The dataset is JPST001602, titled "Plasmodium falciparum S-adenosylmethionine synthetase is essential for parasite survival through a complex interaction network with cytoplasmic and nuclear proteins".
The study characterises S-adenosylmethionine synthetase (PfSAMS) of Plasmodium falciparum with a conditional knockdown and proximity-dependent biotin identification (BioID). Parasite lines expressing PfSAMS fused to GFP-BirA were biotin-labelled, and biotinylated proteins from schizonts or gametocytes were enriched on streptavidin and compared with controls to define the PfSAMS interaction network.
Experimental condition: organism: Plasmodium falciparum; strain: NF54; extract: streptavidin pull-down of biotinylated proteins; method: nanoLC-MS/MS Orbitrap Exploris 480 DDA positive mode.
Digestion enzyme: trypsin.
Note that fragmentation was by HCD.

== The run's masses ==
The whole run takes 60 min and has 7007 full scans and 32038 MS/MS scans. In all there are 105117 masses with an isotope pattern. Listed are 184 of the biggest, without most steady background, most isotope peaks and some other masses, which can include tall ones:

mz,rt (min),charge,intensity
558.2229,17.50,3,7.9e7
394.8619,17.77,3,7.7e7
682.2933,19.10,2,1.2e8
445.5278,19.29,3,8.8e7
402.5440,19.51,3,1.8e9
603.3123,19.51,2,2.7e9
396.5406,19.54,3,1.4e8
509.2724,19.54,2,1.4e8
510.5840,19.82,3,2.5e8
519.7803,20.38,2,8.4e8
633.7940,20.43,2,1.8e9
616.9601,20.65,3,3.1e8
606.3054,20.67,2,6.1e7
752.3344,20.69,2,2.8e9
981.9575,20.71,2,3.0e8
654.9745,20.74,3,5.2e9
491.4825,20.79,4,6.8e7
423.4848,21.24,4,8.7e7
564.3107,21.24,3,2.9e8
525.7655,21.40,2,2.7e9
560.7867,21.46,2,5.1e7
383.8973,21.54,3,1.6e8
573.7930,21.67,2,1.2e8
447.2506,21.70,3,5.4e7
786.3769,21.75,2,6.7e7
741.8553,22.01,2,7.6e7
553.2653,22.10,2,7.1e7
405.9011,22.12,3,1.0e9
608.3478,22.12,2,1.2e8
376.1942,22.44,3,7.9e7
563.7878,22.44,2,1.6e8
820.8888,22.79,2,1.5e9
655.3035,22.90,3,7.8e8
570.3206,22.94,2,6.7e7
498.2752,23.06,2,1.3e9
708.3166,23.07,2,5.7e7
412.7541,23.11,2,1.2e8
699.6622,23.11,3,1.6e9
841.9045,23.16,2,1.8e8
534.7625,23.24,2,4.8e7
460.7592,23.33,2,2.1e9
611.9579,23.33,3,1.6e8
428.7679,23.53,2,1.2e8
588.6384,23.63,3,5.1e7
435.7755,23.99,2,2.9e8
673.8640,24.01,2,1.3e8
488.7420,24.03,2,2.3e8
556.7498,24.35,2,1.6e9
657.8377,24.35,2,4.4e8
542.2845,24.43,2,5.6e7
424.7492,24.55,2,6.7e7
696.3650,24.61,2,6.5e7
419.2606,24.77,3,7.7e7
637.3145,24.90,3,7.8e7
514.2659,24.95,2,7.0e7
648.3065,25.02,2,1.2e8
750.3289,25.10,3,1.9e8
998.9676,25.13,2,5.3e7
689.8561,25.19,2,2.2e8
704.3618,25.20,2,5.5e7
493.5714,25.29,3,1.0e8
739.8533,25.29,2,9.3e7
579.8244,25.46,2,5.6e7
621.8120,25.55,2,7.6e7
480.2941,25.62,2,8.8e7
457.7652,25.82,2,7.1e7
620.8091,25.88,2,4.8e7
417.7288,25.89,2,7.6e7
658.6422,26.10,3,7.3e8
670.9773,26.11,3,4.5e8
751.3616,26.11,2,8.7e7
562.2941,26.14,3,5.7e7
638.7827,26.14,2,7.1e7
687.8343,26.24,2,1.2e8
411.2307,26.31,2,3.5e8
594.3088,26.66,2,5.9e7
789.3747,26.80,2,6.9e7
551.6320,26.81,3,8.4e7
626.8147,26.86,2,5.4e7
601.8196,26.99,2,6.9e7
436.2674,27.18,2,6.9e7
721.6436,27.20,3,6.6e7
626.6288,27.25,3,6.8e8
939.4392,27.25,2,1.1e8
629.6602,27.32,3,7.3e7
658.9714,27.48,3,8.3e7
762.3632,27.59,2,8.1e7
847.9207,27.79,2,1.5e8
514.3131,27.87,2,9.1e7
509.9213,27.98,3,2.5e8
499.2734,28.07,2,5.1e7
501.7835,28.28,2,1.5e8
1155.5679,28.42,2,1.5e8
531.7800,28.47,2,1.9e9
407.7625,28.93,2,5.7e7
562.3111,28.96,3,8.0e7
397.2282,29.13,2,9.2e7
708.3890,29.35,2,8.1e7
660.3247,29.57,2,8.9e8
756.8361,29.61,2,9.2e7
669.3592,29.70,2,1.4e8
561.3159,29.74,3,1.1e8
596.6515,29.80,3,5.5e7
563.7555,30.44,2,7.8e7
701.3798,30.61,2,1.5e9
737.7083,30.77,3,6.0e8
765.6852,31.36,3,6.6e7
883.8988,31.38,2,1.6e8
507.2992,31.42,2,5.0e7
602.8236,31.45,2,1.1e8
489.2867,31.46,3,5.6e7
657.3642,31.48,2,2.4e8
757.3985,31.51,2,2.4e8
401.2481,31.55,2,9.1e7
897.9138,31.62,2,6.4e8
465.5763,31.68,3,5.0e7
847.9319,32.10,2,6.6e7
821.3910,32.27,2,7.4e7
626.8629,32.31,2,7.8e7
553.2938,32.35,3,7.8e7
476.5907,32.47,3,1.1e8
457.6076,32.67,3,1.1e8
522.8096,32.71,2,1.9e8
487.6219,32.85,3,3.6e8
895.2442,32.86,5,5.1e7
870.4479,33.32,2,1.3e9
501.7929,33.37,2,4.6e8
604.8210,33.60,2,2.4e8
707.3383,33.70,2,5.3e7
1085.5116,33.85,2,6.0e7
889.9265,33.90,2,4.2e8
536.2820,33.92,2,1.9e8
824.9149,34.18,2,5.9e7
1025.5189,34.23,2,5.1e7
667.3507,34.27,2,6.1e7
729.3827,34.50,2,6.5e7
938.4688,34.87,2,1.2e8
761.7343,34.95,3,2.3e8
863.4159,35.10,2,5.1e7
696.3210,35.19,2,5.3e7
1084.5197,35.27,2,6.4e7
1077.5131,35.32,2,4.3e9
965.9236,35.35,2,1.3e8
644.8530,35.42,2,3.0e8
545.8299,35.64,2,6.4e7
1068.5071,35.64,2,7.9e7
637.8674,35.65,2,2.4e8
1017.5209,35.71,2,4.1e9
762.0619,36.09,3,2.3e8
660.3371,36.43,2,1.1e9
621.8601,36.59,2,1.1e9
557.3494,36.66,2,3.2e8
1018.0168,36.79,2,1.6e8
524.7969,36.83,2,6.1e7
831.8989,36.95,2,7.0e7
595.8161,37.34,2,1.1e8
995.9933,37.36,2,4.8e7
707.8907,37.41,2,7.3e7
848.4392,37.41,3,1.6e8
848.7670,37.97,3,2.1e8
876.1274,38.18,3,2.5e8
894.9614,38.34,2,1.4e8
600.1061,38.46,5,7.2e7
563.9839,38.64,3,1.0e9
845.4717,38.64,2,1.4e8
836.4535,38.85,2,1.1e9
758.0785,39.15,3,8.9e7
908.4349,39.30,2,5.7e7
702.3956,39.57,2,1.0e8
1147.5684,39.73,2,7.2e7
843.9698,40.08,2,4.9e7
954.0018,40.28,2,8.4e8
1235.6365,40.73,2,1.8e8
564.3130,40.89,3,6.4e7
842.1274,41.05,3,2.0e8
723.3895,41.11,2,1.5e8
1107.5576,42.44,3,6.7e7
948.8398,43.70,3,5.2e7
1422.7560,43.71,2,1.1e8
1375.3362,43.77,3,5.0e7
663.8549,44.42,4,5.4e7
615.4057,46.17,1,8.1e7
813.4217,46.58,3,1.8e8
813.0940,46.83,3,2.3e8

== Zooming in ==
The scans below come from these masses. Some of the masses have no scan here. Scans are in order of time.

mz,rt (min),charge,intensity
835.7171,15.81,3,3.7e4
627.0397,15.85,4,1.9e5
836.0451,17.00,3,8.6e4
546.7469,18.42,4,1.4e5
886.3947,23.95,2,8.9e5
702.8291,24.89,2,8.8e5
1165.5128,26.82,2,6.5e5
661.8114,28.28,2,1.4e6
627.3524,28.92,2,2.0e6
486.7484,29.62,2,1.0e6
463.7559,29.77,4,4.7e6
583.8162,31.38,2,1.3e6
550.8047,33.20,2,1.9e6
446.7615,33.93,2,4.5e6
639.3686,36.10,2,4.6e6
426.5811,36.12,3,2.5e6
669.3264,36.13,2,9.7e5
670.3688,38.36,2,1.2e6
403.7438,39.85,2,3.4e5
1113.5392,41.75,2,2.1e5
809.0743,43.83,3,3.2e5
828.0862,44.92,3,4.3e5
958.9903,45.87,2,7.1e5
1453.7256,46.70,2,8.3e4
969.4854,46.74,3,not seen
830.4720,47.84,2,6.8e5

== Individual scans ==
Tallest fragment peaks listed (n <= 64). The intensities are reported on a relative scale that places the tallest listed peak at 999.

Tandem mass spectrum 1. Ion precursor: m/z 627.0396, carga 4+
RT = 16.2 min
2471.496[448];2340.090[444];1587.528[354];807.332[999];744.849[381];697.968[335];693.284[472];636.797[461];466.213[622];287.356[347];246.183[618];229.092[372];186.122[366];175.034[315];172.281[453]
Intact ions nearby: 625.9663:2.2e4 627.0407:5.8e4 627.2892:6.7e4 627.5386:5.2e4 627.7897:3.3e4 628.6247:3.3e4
Ions assigned: 807.332 (y_7), 466.213 (b_8(2+)), 246.183 (y_2), 693.284 (y_6), 636.797 (b_11(2+)), 229.092 (b_2)
Ranked matches: {"NNIHHSNNINNVNNVNC(cam)GDDVK": "90%"}

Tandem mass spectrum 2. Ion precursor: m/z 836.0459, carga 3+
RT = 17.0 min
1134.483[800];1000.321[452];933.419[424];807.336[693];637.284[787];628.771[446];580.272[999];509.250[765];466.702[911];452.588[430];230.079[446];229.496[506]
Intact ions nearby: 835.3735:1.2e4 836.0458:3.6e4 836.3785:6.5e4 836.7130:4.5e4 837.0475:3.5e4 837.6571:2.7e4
Ions assigned: 580.272 (b_10(2+)), 466.702 (b_8(2+)), 1134.483 (y_10), 637.284 (b_11(2+)), 807.336 (y_7), 230.079 (b_2), 628.771 (b_11-17(2+))
Ranked matches: {"NN(deam)IHHSNNINNVNNVNC(cam)GDDVK": "30%", "N(deam)NIHHSNNINNVNNVNC(cam)GDDVK": "20%", "NNIHHSNN(deam)INNVNNVNC(cam)GDDVK": "20%", "NNIHHSN(deam)NINNVNNVNC(cam)GDDVK": "10%"}

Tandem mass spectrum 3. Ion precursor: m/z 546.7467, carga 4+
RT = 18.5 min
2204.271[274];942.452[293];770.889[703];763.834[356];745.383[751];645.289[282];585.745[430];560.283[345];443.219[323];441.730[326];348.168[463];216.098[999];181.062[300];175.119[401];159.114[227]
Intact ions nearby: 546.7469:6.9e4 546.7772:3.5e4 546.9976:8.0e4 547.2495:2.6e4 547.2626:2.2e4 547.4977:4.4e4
Ions assigned: 216.098 (b_2), 585.745 (y_9(2+)), 175.119 (y_1), 763.834 (y_12(2+)), 443.219 (b_4), 645.289 (y_5)
Ranked matches: {"SQVQNTNELMEHQSDHMR": "90%"}

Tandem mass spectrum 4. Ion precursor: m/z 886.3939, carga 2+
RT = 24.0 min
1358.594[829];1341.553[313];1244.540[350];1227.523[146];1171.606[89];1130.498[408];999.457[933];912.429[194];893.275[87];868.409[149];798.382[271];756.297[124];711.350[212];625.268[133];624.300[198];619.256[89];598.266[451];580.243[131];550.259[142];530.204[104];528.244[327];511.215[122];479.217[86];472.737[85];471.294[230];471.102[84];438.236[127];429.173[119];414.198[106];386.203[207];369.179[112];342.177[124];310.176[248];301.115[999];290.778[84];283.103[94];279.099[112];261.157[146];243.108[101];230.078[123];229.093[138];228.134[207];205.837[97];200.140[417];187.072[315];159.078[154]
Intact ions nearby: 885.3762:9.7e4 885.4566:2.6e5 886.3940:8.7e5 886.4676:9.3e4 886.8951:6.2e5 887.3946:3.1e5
Ions assigned: 301.115 (b_3), 999.457 (y_8), 1358.594 (y_11), 598.266 (y_4), 200.140 (int NI-28), 1130.498 (y_9), 1244.540 (y_10), 528.244 (b_5), 187.072 (b_2), 1341.553 (y_11-17), 798.382 (y_6), 310.176 (y_2), 711.350 (y_5), 386.203 (a_4), 228.134 (int NI), 912.429 (y_7), 159.078 (a_2), 1227.523 (y_10-17), 229.093 (int NN), 438.236 (y_3), 756.297 (b_7-17), 342.177 (int NIN), 511.215 (b_5-17), 414.198 (b_4), 283.103 (b_3-18)
Ranked matches: {"GENINNMSNSLC(cam)QYK": "99%"}

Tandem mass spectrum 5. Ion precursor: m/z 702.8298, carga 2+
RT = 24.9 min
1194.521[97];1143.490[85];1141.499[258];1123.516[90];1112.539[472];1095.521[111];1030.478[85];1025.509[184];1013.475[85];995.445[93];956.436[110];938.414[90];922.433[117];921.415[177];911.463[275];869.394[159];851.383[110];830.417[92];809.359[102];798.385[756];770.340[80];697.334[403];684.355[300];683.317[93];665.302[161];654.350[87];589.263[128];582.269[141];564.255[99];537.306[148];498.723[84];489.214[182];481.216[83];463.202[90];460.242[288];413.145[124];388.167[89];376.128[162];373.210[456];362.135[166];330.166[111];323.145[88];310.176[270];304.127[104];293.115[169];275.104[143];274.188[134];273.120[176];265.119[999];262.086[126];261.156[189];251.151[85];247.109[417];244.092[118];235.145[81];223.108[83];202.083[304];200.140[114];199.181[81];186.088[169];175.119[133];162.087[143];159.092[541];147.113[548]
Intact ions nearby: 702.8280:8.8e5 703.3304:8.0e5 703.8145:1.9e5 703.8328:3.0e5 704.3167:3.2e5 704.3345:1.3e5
Ions assigned: 265.119 (a_2), 798.385 (y_6), 147.113 (y_1), 1112.539 (y_9), 697.334 (y_5), 911.463 (y_7), 310.176 (y_2), 1025.509 (y_8), 489.214 (int NLTC(cam)), 293.115 (b_2), 362.135 (b_3-18), 376.128 (int TC(cam)N), 537.306 (y_4), 275.104 (b_2-18), 589.263 (b_5-18), 1095.521 (y_9-17), 388.167 (int C(cam)NL)
Ranked matches: {"EYSNLTC(cam)NLYK": "99%"}

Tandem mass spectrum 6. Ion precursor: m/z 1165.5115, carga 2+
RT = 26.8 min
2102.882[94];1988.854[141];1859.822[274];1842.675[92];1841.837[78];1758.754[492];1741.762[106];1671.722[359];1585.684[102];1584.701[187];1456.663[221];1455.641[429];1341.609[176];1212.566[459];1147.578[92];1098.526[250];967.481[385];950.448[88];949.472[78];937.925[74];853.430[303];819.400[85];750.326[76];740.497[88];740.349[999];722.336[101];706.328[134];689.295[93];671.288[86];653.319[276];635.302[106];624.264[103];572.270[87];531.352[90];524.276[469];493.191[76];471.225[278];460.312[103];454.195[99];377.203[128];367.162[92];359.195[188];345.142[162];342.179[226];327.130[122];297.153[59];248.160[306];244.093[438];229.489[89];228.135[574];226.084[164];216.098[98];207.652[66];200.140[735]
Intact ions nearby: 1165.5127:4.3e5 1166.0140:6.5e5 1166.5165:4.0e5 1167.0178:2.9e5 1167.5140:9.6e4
Ions assigned: 740.349 (y_6), 200.140 (a_2), 228.135 (b_2), 1758.754 (y_15), 524.276 (y_4), 1212.566 (y_10), 244.093 (int NE), 1455.641 (y_12), 967.481 (y_8), 1671.722 (y_14), 248.160 (y_2), 853.430 (y_7), 471.225 (b_4), 653.319 (y_5), 1859.822 (y_16), 1098.526 (y_9), 342.179 (b_3), 359.195 (y_3-18), 1584.701 (y_13), 1341.609 (y_11), 226.084 (int NE-18), 345.142 (int NET), 1988.854 (y_17), 377.203 (y_3), 327.130 (int NET-18), 635.302 (y_5-18), 1741.762 (y_15-17), 722.336 (y_6-18), 454.195 (b_4-17), 216.098 (int NE-28), 2102.882 (y_18), 950.448 (y_8-17), 572.270 (b_5), 949.472 (y_8-18)
Ranked matches: {"NINETSSENENMNISEFETK": "99%"}

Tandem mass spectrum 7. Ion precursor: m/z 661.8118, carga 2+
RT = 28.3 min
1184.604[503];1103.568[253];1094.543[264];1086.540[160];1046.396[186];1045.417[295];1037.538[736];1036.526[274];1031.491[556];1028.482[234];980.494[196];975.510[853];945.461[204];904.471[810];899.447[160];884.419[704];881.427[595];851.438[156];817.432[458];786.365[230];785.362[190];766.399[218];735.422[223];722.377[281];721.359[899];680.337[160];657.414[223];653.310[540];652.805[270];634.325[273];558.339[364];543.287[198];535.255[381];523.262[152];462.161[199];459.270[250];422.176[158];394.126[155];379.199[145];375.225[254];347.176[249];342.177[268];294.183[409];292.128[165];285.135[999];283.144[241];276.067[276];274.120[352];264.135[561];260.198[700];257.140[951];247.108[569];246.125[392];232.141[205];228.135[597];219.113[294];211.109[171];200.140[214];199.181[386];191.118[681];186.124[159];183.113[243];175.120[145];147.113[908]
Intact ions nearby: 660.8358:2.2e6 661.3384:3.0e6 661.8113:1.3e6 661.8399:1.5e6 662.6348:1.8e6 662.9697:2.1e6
Ions assigned: 147.113 (y_1), 721.359 (y_6), 884.419 (y_7), 260.198 (y_2), 264.135 (a_2), 1031.491 (y_8), 535.255 (y_4), 274.120 (b_2-18), 1045.417 (b_8-18), 634.325 (y_5), 652.805 (p-18(2+)), 375.225 (y_3), 1046.396 (b_8-17), 292.128 (b_2), 422.176 (b_3-17)
Ranked matches: {"QYFYSVC(cam)DIK": "99%"}

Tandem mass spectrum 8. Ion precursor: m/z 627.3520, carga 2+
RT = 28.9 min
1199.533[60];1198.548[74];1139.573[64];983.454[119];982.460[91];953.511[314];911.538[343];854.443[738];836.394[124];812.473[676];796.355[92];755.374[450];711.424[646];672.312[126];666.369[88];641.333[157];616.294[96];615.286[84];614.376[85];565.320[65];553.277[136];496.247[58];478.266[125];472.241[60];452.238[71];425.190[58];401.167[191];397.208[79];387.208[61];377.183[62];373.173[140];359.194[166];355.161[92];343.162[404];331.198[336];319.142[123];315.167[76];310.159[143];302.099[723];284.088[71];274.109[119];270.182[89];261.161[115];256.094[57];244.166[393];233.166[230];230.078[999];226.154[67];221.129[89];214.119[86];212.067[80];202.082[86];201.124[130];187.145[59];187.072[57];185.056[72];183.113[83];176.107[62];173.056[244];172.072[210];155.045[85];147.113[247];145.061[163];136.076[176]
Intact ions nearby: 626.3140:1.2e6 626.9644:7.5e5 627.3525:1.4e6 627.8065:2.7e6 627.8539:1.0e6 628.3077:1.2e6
Ions assigned: 230.078 (b_2), 812.473 (y_5), 711.424 (y_4), 343.162 (b_3), 911.538 (y_6), 147.113 (y_1), 553.277 (int TPK(bio)), 666.369 (int TPK(bio)I), 202.082 (a_2), 614.376 (y_3), 212.067 (b_2-18), 315.167 (a_3), 565.320 (int PK(bio)I)
Ranked matches: {"DNLVTPK(bio)IK": "85%"}

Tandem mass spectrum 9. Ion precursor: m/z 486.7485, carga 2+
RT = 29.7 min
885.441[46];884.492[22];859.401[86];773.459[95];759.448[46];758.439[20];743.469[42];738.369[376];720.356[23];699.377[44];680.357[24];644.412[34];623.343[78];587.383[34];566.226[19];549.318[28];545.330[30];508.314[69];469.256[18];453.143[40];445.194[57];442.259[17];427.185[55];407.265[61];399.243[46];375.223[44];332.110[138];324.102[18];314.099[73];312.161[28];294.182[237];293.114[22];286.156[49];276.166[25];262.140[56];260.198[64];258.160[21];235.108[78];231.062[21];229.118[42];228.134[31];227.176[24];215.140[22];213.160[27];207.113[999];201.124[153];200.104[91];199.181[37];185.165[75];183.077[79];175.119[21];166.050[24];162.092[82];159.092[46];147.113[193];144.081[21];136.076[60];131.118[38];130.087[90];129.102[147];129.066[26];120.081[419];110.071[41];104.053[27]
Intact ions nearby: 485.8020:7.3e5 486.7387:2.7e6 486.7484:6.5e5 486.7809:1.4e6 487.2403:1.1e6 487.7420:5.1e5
Ions assigned: 120.081 (Imm-F), 294.182 (y_2), 147.113 (y_1), 129.102 (y_1-18), 130.087 (y_1-17), 859.401 (y_6), 407.265 (y_3), 136.076 (Imm-Y), 699.377 (y_5), 453.143 (int C(cam)YE), 566.226 (b_4)
Ranked matches: {"IC(cam)YELFK": "98%"}

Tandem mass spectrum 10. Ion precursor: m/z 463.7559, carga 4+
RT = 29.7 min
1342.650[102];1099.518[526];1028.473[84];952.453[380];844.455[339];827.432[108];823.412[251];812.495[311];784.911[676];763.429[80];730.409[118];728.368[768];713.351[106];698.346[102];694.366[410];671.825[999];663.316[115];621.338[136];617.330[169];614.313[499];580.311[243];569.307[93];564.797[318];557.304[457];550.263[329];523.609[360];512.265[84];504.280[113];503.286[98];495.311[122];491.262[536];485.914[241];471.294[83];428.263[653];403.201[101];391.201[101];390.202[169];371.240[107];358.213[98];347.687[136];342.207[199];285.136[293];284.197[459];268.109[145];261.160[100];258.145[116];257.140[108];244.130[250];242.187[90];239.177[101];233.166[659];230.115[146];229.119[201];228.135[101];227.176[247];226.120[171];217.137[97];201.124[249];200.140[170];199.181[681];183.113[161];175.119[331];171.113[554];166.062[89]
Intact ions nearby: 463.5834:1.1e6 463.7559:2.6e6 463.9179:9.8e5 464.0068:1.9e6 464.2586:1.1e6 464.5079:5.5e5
Ions assigned: 671.825 (y_11(2+)), 728.368 (y_12(2+)), 199.181 (int IL-28), 784.911 (y_13(2+)), 428.263 (y_4), 171.113 (b_2), 1099.518 (y_9), 614.313 (y_10(2+)), 284.197 (b_3), 557.304 (y_5), 694.366 (y_6), 952.453 (y_8), 523.609 (y_13(3+)), 175.119 (y_1), 550.263 (y_9(2+)), 823.412 (y_7), 244.130 (int DK), 201.124 (int ID-28), 227.176 (int IL), 580.311 (y_15(3+)), 485.914 (y_12(3+)), 229.119 (int ID), 347.687 (y_6(2+)), 663.316 (y_11-17(2+)), 504.280 (int IDKF), 371.240 (y_3), 1342.650 (y_11), 391.201 (int DKF), 403.201 (y_7-18(2+))
Ranked matches: {"IGILIDKFEEHEGPVR": "99%"}
Apparently also in the isolation window: FLFHNLNINEK, charge 3, m/z 463.58; its peaks: 261.160 (b_2), 390.202 (y_3), 503.286 (y_4), 617.330 (y_5), 730.409 (y_6), 844.455 (y_7)

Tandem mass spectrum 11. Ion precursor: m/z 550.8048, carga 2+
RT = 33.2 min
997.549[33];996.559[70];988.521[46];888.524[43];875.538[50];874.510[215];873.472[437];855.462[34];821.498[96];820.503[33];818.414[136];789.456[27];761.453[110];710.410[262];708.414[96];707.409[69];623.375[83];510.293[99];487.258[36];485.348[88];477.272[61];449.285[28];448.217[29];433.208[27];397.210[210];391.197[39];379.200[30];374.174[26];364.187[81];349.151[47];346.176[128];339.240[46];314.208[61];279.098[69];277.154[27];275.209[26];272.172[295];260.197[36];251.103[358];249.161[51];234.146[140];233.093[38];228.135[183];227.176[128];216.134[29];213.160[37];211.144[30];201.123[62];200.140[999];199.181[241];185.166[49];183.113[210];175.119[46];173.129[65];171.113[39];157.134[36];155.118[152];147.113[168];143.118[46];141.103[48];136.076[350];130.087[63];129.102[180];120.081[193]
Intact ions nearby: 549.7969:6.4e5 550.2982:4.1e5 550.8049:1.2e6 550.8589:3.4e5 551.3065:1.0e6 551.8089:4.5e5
Ions assigned: 200.140 (a_2), 873.472 (y_7), 251.103 (int YS), 136.076 (Imm-Y), 710.410 (y_6), 199.181 (int LL-28), 183.113 (int SL-18), 397.210 (y_3), 228.135 (b_2), 129.102 (y_1-18), 147.113 (y_1), 234.146 (y_2), 227.176 (int LL), 346.176 (int LYS-18), 510.293 (y_4), 623.375 (y_5), 364.187 (int LYS), 173.129 (int SL-28), 130.087 (y_1-17), 201.123 (int SL), 477.272 (int LYSL), 314.208 (int SLL), 249.161 (int LY-28), 391.197 (b_3), 233.093 (int YS-18), 855.462 (y_7-18), 379.200 (y_3-18), 216.134 (y_2-18), 277.154 (int LY), 374.174 (b_3-17)
Ranked matches: {"NLYSLLYSK": "99%"}

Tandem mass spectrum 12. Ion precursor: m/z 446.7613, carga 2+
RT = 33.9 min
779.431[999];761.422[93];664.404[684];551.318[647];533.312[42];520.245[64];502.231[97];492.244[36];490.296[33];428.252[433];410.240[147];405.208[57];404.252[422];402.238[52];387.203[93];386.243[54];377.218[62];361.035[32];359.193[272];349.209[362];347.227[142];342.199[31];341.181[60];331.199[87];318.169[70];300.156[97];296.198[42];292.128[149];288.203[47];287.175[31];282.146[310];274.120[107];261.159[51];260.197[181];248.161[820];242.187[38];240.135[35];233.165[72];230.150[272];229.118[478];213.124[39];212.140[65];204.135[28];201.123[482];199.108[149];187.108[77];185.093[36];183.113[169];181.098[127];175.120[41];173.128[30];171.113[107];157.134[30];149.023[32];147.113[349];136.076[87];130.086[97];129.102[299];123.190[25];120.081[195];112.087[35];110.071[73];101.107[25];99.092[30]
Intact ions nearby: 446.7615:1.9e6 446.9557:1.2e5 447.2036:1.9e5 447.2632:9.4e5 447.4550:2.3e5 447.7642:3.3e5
Ions assigned: 779.431 (y_7), 664.404 (y_6), 551.318 (y_5), 201.123 (a_2), 229.118 (b_2), 404.252 (y_4), 147.113 (y_1), 129.102 (y_1-18), 120.081 (Imm-F), 260.197 (y_2), 292.128 (int FGS), 347.227 (y_3), 274.120 (int FGS-18), 130.086 (y_1-17), 761.422 (y_7-18), 233.165 (int IF-28), 386.243 (y_4-18), 261.159 (int IF), 533.312 (y_5-18), 242.187 (y_2-18), 342.199 (b_3), 101.107 (Imm-K)
Ranked matches: {"IDIFGSLK": "99%"}

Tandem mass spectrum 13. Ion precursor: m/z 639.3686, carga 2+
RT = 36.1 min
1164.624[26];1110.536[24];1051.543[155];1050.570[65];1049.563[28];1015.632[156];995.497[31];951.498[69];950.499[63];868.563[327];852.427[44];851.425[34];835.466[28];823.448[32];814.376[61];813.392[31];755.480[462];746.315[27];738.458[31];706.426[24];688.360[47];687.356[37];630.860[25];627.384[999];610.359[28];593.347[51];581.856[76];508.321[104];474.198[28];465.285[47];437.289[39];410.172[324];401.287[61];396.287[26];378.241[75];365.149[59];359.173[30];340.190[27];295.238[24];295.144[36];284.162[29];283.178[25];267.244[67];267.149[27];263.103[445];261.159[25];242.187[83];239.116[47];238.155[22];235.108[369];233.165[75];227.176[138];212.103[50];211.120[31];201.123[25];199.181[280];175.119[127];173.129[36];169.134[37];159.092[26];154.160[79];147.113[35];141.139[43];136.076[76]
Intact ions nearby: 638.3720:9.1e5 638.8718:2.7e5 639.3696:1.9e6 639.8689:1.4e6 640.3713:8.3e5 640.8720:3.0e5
Ions assigned: 627.384 (y_5), 755.480 (y_6), 263.103 (b_2), 235.108 (a_2), 868.563 (y_7), 410.172 (b_3), 199.181 (int LL-28), 1015.632 (y_8), 227.176 (int LL), 175.119 (y_1), 508.321 (y_8(2+)), 242.187 (int LK), 581.856 (y_9(2+)), 233.165 (int FL-28), 378.241 (y_6(2+)), 401.287 (y_3), 295.144 (int FF), 738.458 (y_6-17), 610.359 (y_5-17), 267.149 (int FF-28), 340.190 (int PEL), 630.860 (p-17(2+)), 261.159 (int FL)
Ranked matches: {"DFFLKPELLR": "99%"}

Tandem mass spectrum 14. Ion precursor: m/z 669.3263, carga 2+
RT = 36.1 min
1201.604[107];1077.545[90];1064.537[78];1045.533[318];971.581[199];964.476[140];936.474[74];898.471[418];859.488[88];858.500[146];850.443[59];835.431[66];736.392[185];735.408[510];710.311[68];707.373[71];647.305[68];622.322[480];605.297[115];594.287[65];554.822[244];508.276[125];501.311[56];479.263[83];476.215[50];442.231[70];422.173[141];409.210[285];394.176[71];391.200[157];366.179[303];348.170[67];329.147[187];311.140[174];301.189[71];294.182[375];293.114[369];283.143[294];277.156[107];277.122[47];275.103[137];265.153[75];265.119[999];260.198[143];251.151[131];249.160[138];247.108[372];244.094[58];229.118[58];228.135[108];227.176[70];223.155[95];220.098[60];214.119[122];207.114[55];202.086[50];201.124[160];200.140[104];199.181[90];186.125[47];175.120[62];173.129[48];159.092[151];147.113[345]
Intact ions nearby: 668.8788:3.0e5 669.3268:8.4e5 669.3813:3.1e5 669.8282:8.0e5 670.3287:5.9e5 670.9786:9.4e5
Ions assigned: 265.119 (a_2), 735.408 (y_6), 622.322 (y_5), 898.471 (y_7), 294.182 (y_2), 293.114 (b_2), 147.113 (y_1), 1045.533 (y_8), 283.143 (int YF-28), 409.210 (y_3), 329.147 (int NVD), 311.140 (int YF), 391.200 (y_3-18), 422.173 (b_3-18), 275.103 (b_2-18), 508.276 (y_4), 214.119 (int NV), 605.297 (y_5-17), 228.135 (int IN), 277.156 (y_2-17), 200.140 (int IN-28), 442.231 (int INVD), 476.215 (int NVDF), 186.125 (int NV-28)
Ranked matches: {"EYFYINVDFK": "99%"}

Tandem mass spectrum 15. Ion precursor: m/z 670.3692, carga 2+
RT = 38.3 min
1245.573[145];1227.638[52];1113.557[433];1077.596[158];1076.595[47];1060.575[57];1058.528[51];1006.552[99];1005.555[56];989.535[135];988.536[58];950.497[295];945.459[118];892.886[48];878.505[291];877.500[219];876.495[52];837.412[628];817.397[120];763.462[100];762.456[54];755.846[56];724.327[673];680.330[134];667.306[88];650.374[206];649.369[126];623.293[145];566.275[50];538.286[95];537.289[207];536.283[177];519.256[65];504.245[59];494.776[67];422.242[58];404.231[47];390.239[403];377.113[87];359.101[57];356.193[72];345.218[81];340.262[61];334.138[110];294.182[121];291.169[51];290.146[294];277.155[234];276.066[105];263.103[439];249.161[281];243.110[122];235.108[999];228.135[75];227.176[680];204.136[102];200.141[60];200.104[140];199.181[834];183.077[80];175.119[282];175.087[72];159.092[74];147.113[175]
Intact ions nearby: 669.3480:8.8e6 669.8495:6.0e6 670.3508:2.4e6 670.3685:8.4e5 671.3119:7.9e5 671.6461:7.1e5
Ions assigned: 199.181 (a_2), 227.176 (b_2), 724.327 (y_6), 837.412 (y_7), 1113.557 (y_9), 390.239 (b_3), 950.497 (y_8), 290.146 (y_2), 175.119 (y_1), 249.161 (int LY-28), 277.155 (int LY), 667.306 (y_5), 504.245 (y_4)
Ranked matches: {"ILYILGYVDDR": "99%"}

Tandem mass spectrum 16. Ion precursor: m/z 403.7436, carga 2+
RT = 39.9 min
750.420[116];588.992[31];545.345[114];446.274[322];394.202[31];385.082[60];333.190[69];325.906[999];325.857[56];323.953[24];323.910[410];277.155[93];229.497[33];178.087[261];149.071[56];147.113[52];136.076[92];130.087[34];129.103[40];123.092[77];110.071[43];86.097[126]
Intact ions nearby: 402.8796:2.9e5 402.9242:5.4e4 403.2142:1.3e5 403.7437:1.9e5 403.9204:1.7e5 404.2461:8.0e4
Ions assigned: 446.274 (b_4), 86.097 (Imm-L/I), 545.345 (b_5), 333.190 (b_3), 147.113 (y_1), 129.103 (y_1-18), 130.087 (y_1-17)
Ranked matches: {"GKFLVDK": "95%"}

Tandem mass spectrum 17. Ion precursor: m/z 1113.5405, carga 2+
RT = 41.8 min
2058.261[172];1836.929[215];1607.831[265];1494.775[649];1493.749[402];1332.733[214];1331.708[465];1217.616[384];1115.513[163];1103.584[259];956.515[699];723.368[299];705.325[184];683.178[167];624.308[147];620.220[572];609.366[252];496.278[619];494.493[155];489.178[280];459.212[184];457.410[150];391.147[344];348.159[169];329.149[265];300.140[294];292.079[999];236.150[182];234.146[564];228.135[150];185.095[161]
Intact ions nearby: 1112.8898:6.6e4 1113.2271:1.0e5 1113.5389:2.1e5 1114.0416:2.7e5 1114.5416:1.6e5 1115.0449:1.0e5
Ions assigned: 292.079 (b_2), 956.515 (y_8), 496.278 (y_4), 620.220 (b_5), 234.146 (y_2), 1217.616 (y_10), 391.147 (b_3), 489.178 (int C(cam)VND), 329.149 (int VND), 1103.584 (y_9), 609.366 (y_5), 348.159 (int PSY), 228.135 (int LN), 624.308 (int PSYIY)
Ranked matches: {"MC(cam)VNDIYLNFPSYIYVSK": "99%"}

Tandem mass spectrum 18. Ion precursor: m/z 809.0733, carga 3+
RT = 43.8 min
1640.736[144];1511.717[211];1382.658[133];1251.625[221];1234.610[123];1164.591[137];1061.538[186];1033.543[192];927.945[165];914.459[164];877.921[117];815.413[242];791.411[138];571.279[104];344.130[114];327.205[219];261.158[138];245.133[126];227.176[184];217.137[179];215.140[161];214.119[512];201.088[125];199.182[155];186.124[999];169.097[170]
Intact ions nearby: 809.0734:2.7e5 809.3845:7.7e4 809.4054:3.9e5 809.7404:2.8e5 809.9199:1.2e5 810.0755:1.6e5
Ions assigned: 186.124 (a_2), 214.119 (b_2), 1251.625 (y_11), 327.205 (b_3), 1511.717 (y_13), 1033.543 (y_9), 217.137 (int IM-28), 927.945 (y_16(2+)), 215.140 (int LT), 1640.736 (y_14), 261.158 (y_2), 1164.591 (y_10), 1382.658 (y_12), 245.133 (int IM), 1234.610 (y_11-17)
Ranked matches: {"NVIMLTLEEMSMSSDKLELNK": "99%"}

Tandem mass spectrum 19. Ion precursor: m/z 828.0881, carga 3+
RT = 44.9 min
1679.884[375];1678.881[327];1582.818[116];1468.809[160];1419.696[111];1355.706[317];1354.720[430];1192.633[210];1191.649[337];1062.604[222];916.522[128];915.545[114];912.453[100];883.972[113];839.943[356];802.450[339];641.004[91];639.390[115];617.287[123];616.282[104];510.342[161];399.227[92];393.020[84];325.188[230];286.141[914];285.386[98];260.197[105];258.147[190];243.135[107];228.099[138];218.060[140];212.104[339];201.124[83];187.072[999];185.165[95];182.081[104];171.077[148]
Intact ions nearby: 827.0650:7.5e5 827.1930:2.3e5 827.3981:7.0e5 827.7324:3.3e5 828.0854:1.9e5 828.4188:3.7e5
Ions assigned: 187.072 (b_2), 286.141 (b_3), 1354.720 (y_10), 1679.884 (y_13 isotope), 839.943 (y_13(2+)), 212.104 (int PN), 802.450 (y_6), 1191.649 (y_9), 1678.881 (y_13), 325.188 (int PNL), 1062.604 (y_8), 258.147 (a_3), 510.342 (y_4), 218.060 (int GC(cam)), 639.390 (y_5), 915.545 (y_7), 260.197 (y_2), 616.282 (b_6), 399.227 (b_4)
Ranked matches: {"GEVLGC(cam)TSPNLYEFLYEHIIK": "99%"}

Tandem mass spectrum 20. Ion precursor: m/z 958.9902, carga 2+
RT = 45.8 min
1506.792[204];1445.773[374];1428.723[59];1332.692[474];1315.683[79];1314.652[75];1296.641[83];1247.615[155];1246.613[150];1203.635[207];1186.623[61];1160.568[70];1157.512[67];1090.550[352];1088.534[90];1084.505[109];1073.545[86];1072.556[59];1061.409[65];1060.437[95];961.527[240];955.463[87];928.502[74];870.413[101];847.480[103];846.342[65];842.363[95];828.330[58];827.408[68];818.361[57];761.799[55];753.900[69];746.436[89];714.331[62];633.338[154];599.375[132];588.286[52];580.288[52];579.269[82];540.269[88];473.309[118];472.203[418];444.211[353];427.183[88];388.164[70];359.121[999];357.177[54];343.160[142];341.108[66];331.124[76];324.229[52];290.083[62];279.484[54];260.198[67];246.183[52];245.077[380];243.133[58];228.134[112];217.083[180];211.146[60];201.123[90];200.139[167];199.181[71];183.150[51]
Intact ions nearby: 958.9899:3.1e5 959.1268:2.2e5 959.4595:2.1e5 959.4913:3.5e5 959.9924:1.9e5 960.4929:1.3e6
Ions assigned: 359.121 (b_3), 1332.692 (y_11), 472.203 (b_4), 245.077 (b_2), 1445.773 (y_12), 444.211 (a_4), 1090.550 (y_9), 961.527 (y_8), 1203.635 (y_10), 217.083 (a_2), 200.139 (int NI-28), 633.338 (y_5), 473.309 (y_4), 228.134 (int NI), 847.480 (y_7), 746.436 (y_6), 1073.545 (y_9-17), 331.124 (a_3), 1314.652 (y_11-18), 388.164 (int IC(cam)N), 827.408 (b_7), 341.108 (b_3-18), 714.331 (b_6), 1186.623 (y_10-17), 1072.556 (y_9-18), 1428.723 (y_12-17), 243.133 (int IE), 357.177 (int ENI), 246.183 (y_2)
Ranked matches: {"DENIIELENTIC(cam)NLVK": "99%"}

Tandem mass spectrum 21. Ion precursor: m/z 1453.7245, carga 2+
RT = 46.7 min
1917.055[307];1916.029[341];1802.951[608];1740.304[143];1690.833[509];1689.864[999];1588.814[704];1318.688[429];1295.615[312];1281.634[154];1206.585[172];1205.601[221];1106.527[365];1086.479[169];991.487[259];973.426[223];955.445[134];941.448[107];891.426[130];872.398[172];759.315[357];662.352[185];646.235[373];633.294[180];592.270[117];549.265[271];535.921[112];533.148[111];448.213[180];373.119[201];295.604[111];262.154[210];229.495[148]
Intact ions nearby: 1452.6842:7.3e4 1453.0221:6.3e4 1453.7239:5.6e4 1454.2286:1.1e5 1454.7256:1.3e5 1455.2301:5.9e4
Ions assigned: 1689.864 (y_16), 1588.814 (y_15), 1802.951 (y_17), 1318.688 (y_12), 646.235 (int PC(cam)DC(cam)L), 1106.527 (y_10), 759.315 (int PC(cam)DC(cam)LL), 1916.029 (y_18), 549.265 (y_5), 991.487 (y_9), 1205.601 (y_11), 262.154 (y_2), 373.119 (int PC(cam)D), 662.352 (y_6), 448.213 (y_4), 1086.479 (b_9-18), 533.148 (int PC(cam)DC(cam))
Ranked matches: {"MTLPC(cam)DC(cam)LLLTGNVLVDESLLTGESR": "90%"}

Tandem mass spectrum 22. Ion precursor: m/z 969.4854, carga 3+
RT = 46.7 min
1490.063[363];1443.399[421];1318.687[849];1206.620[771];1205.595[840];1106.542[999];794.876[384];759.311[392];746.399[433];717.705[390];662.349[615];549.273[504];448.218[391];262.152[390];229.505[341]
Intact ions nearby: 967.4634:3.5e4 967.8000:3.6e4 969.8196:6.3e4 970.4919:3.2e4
Same neutral mass as scan 21, at another charge and at about the same time. Shared peaks include scan 21's y_2, y_4, y_5, y_6, y_10, y_11 and y_12.
Ions assigned: 1106.542 (y_10), 1318.687 (y_12), 1205.595 (y_11), 662.349 (y_6), 549.273 (y_5), 448.218 (y_4), 262.152 (y_2)
Ranked matches: {"MTLPC(cam)DC(cam)LLLTGNVLVDESLLTGESR": "90%"}

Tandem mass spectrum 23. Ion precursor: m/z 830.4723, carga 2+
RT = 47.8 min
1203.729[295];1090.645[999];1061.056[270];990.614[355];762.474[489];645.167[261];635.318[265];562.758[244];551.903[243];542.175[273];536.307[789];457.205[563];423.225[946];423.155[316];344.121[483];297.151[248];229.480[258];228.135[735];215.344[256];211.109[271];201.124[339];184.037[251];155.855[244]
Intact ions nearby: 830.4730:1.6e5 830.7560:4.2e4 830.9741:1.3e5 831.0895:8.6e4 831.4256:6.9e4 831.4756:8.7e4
Ions assigned: 1090.645 (y_9), 423.225 (y_3), 536.307 (y_4), 228.135 (b_2), 457.205 (b_4), 762.474 (y_6), 344.121 (int NND), 1203.729 (y_10), 211.109 (b_2-17)
Ranked matches: {"LNNDITNILLLFEK": "90%"}

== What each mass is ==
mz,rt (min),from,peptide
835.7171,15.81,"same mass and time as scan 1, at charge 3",NNIHHSNNINNVNNVNC(cam)GDDVK
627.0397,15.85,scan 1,NNIHHSNNINNVNNVNC(cam)GDDVK
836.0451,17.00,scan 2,NN(deam)IHHSNNINNVNNVNC(cam)GDDVK (site uncertain)
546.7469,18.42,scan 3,SQVQNTNELMEHQSDHMR
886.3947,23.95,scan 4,GENINNMSNSLC(cam)QYK
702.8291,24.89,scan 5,EYSNLTC(cam)NLYK
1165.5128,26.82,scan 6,NINETSSENENMNISEFETK
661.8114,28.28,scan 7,QYFYSVC(cam)DIK
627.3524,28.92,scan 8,DNLVTPK(bio)IK
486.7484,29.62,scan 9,IC(cam)YELFK
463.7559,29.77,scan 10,IGILIDKFEEHEGPVR
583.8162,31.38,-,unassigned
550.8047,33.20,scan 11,NLYSLLYSK
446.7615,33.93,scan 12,IDIFGSLK
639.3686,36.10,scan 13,DFFLKPELLR
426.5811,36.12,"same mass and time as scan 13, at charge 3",DFFLKPELLR
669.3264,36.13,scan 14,EYFYINVDFK
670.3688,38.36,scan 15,ILYILGYVDDR
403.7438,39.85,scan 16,GKFLVDK
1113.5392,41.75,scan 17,MC(cam)VNDIYLNFPSYIYVSK
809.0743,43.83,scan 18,NVIMLTLEEMSMSSDKLELNK
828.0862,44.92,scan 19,GEVLGC(cam)TSPNLYEFLYEHIIK
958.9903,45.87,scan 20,DENIIELENTIC(cam)NLVK
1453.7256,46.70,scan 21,MTLPC(cam)DC(cam)LLLTGNVLVDESLLTGESR
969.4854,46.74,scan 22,MTLPC(cam)DC(cam)LLLTGNVLVDESLLTGESR
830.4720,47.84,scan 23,LNNDITNILLLFEK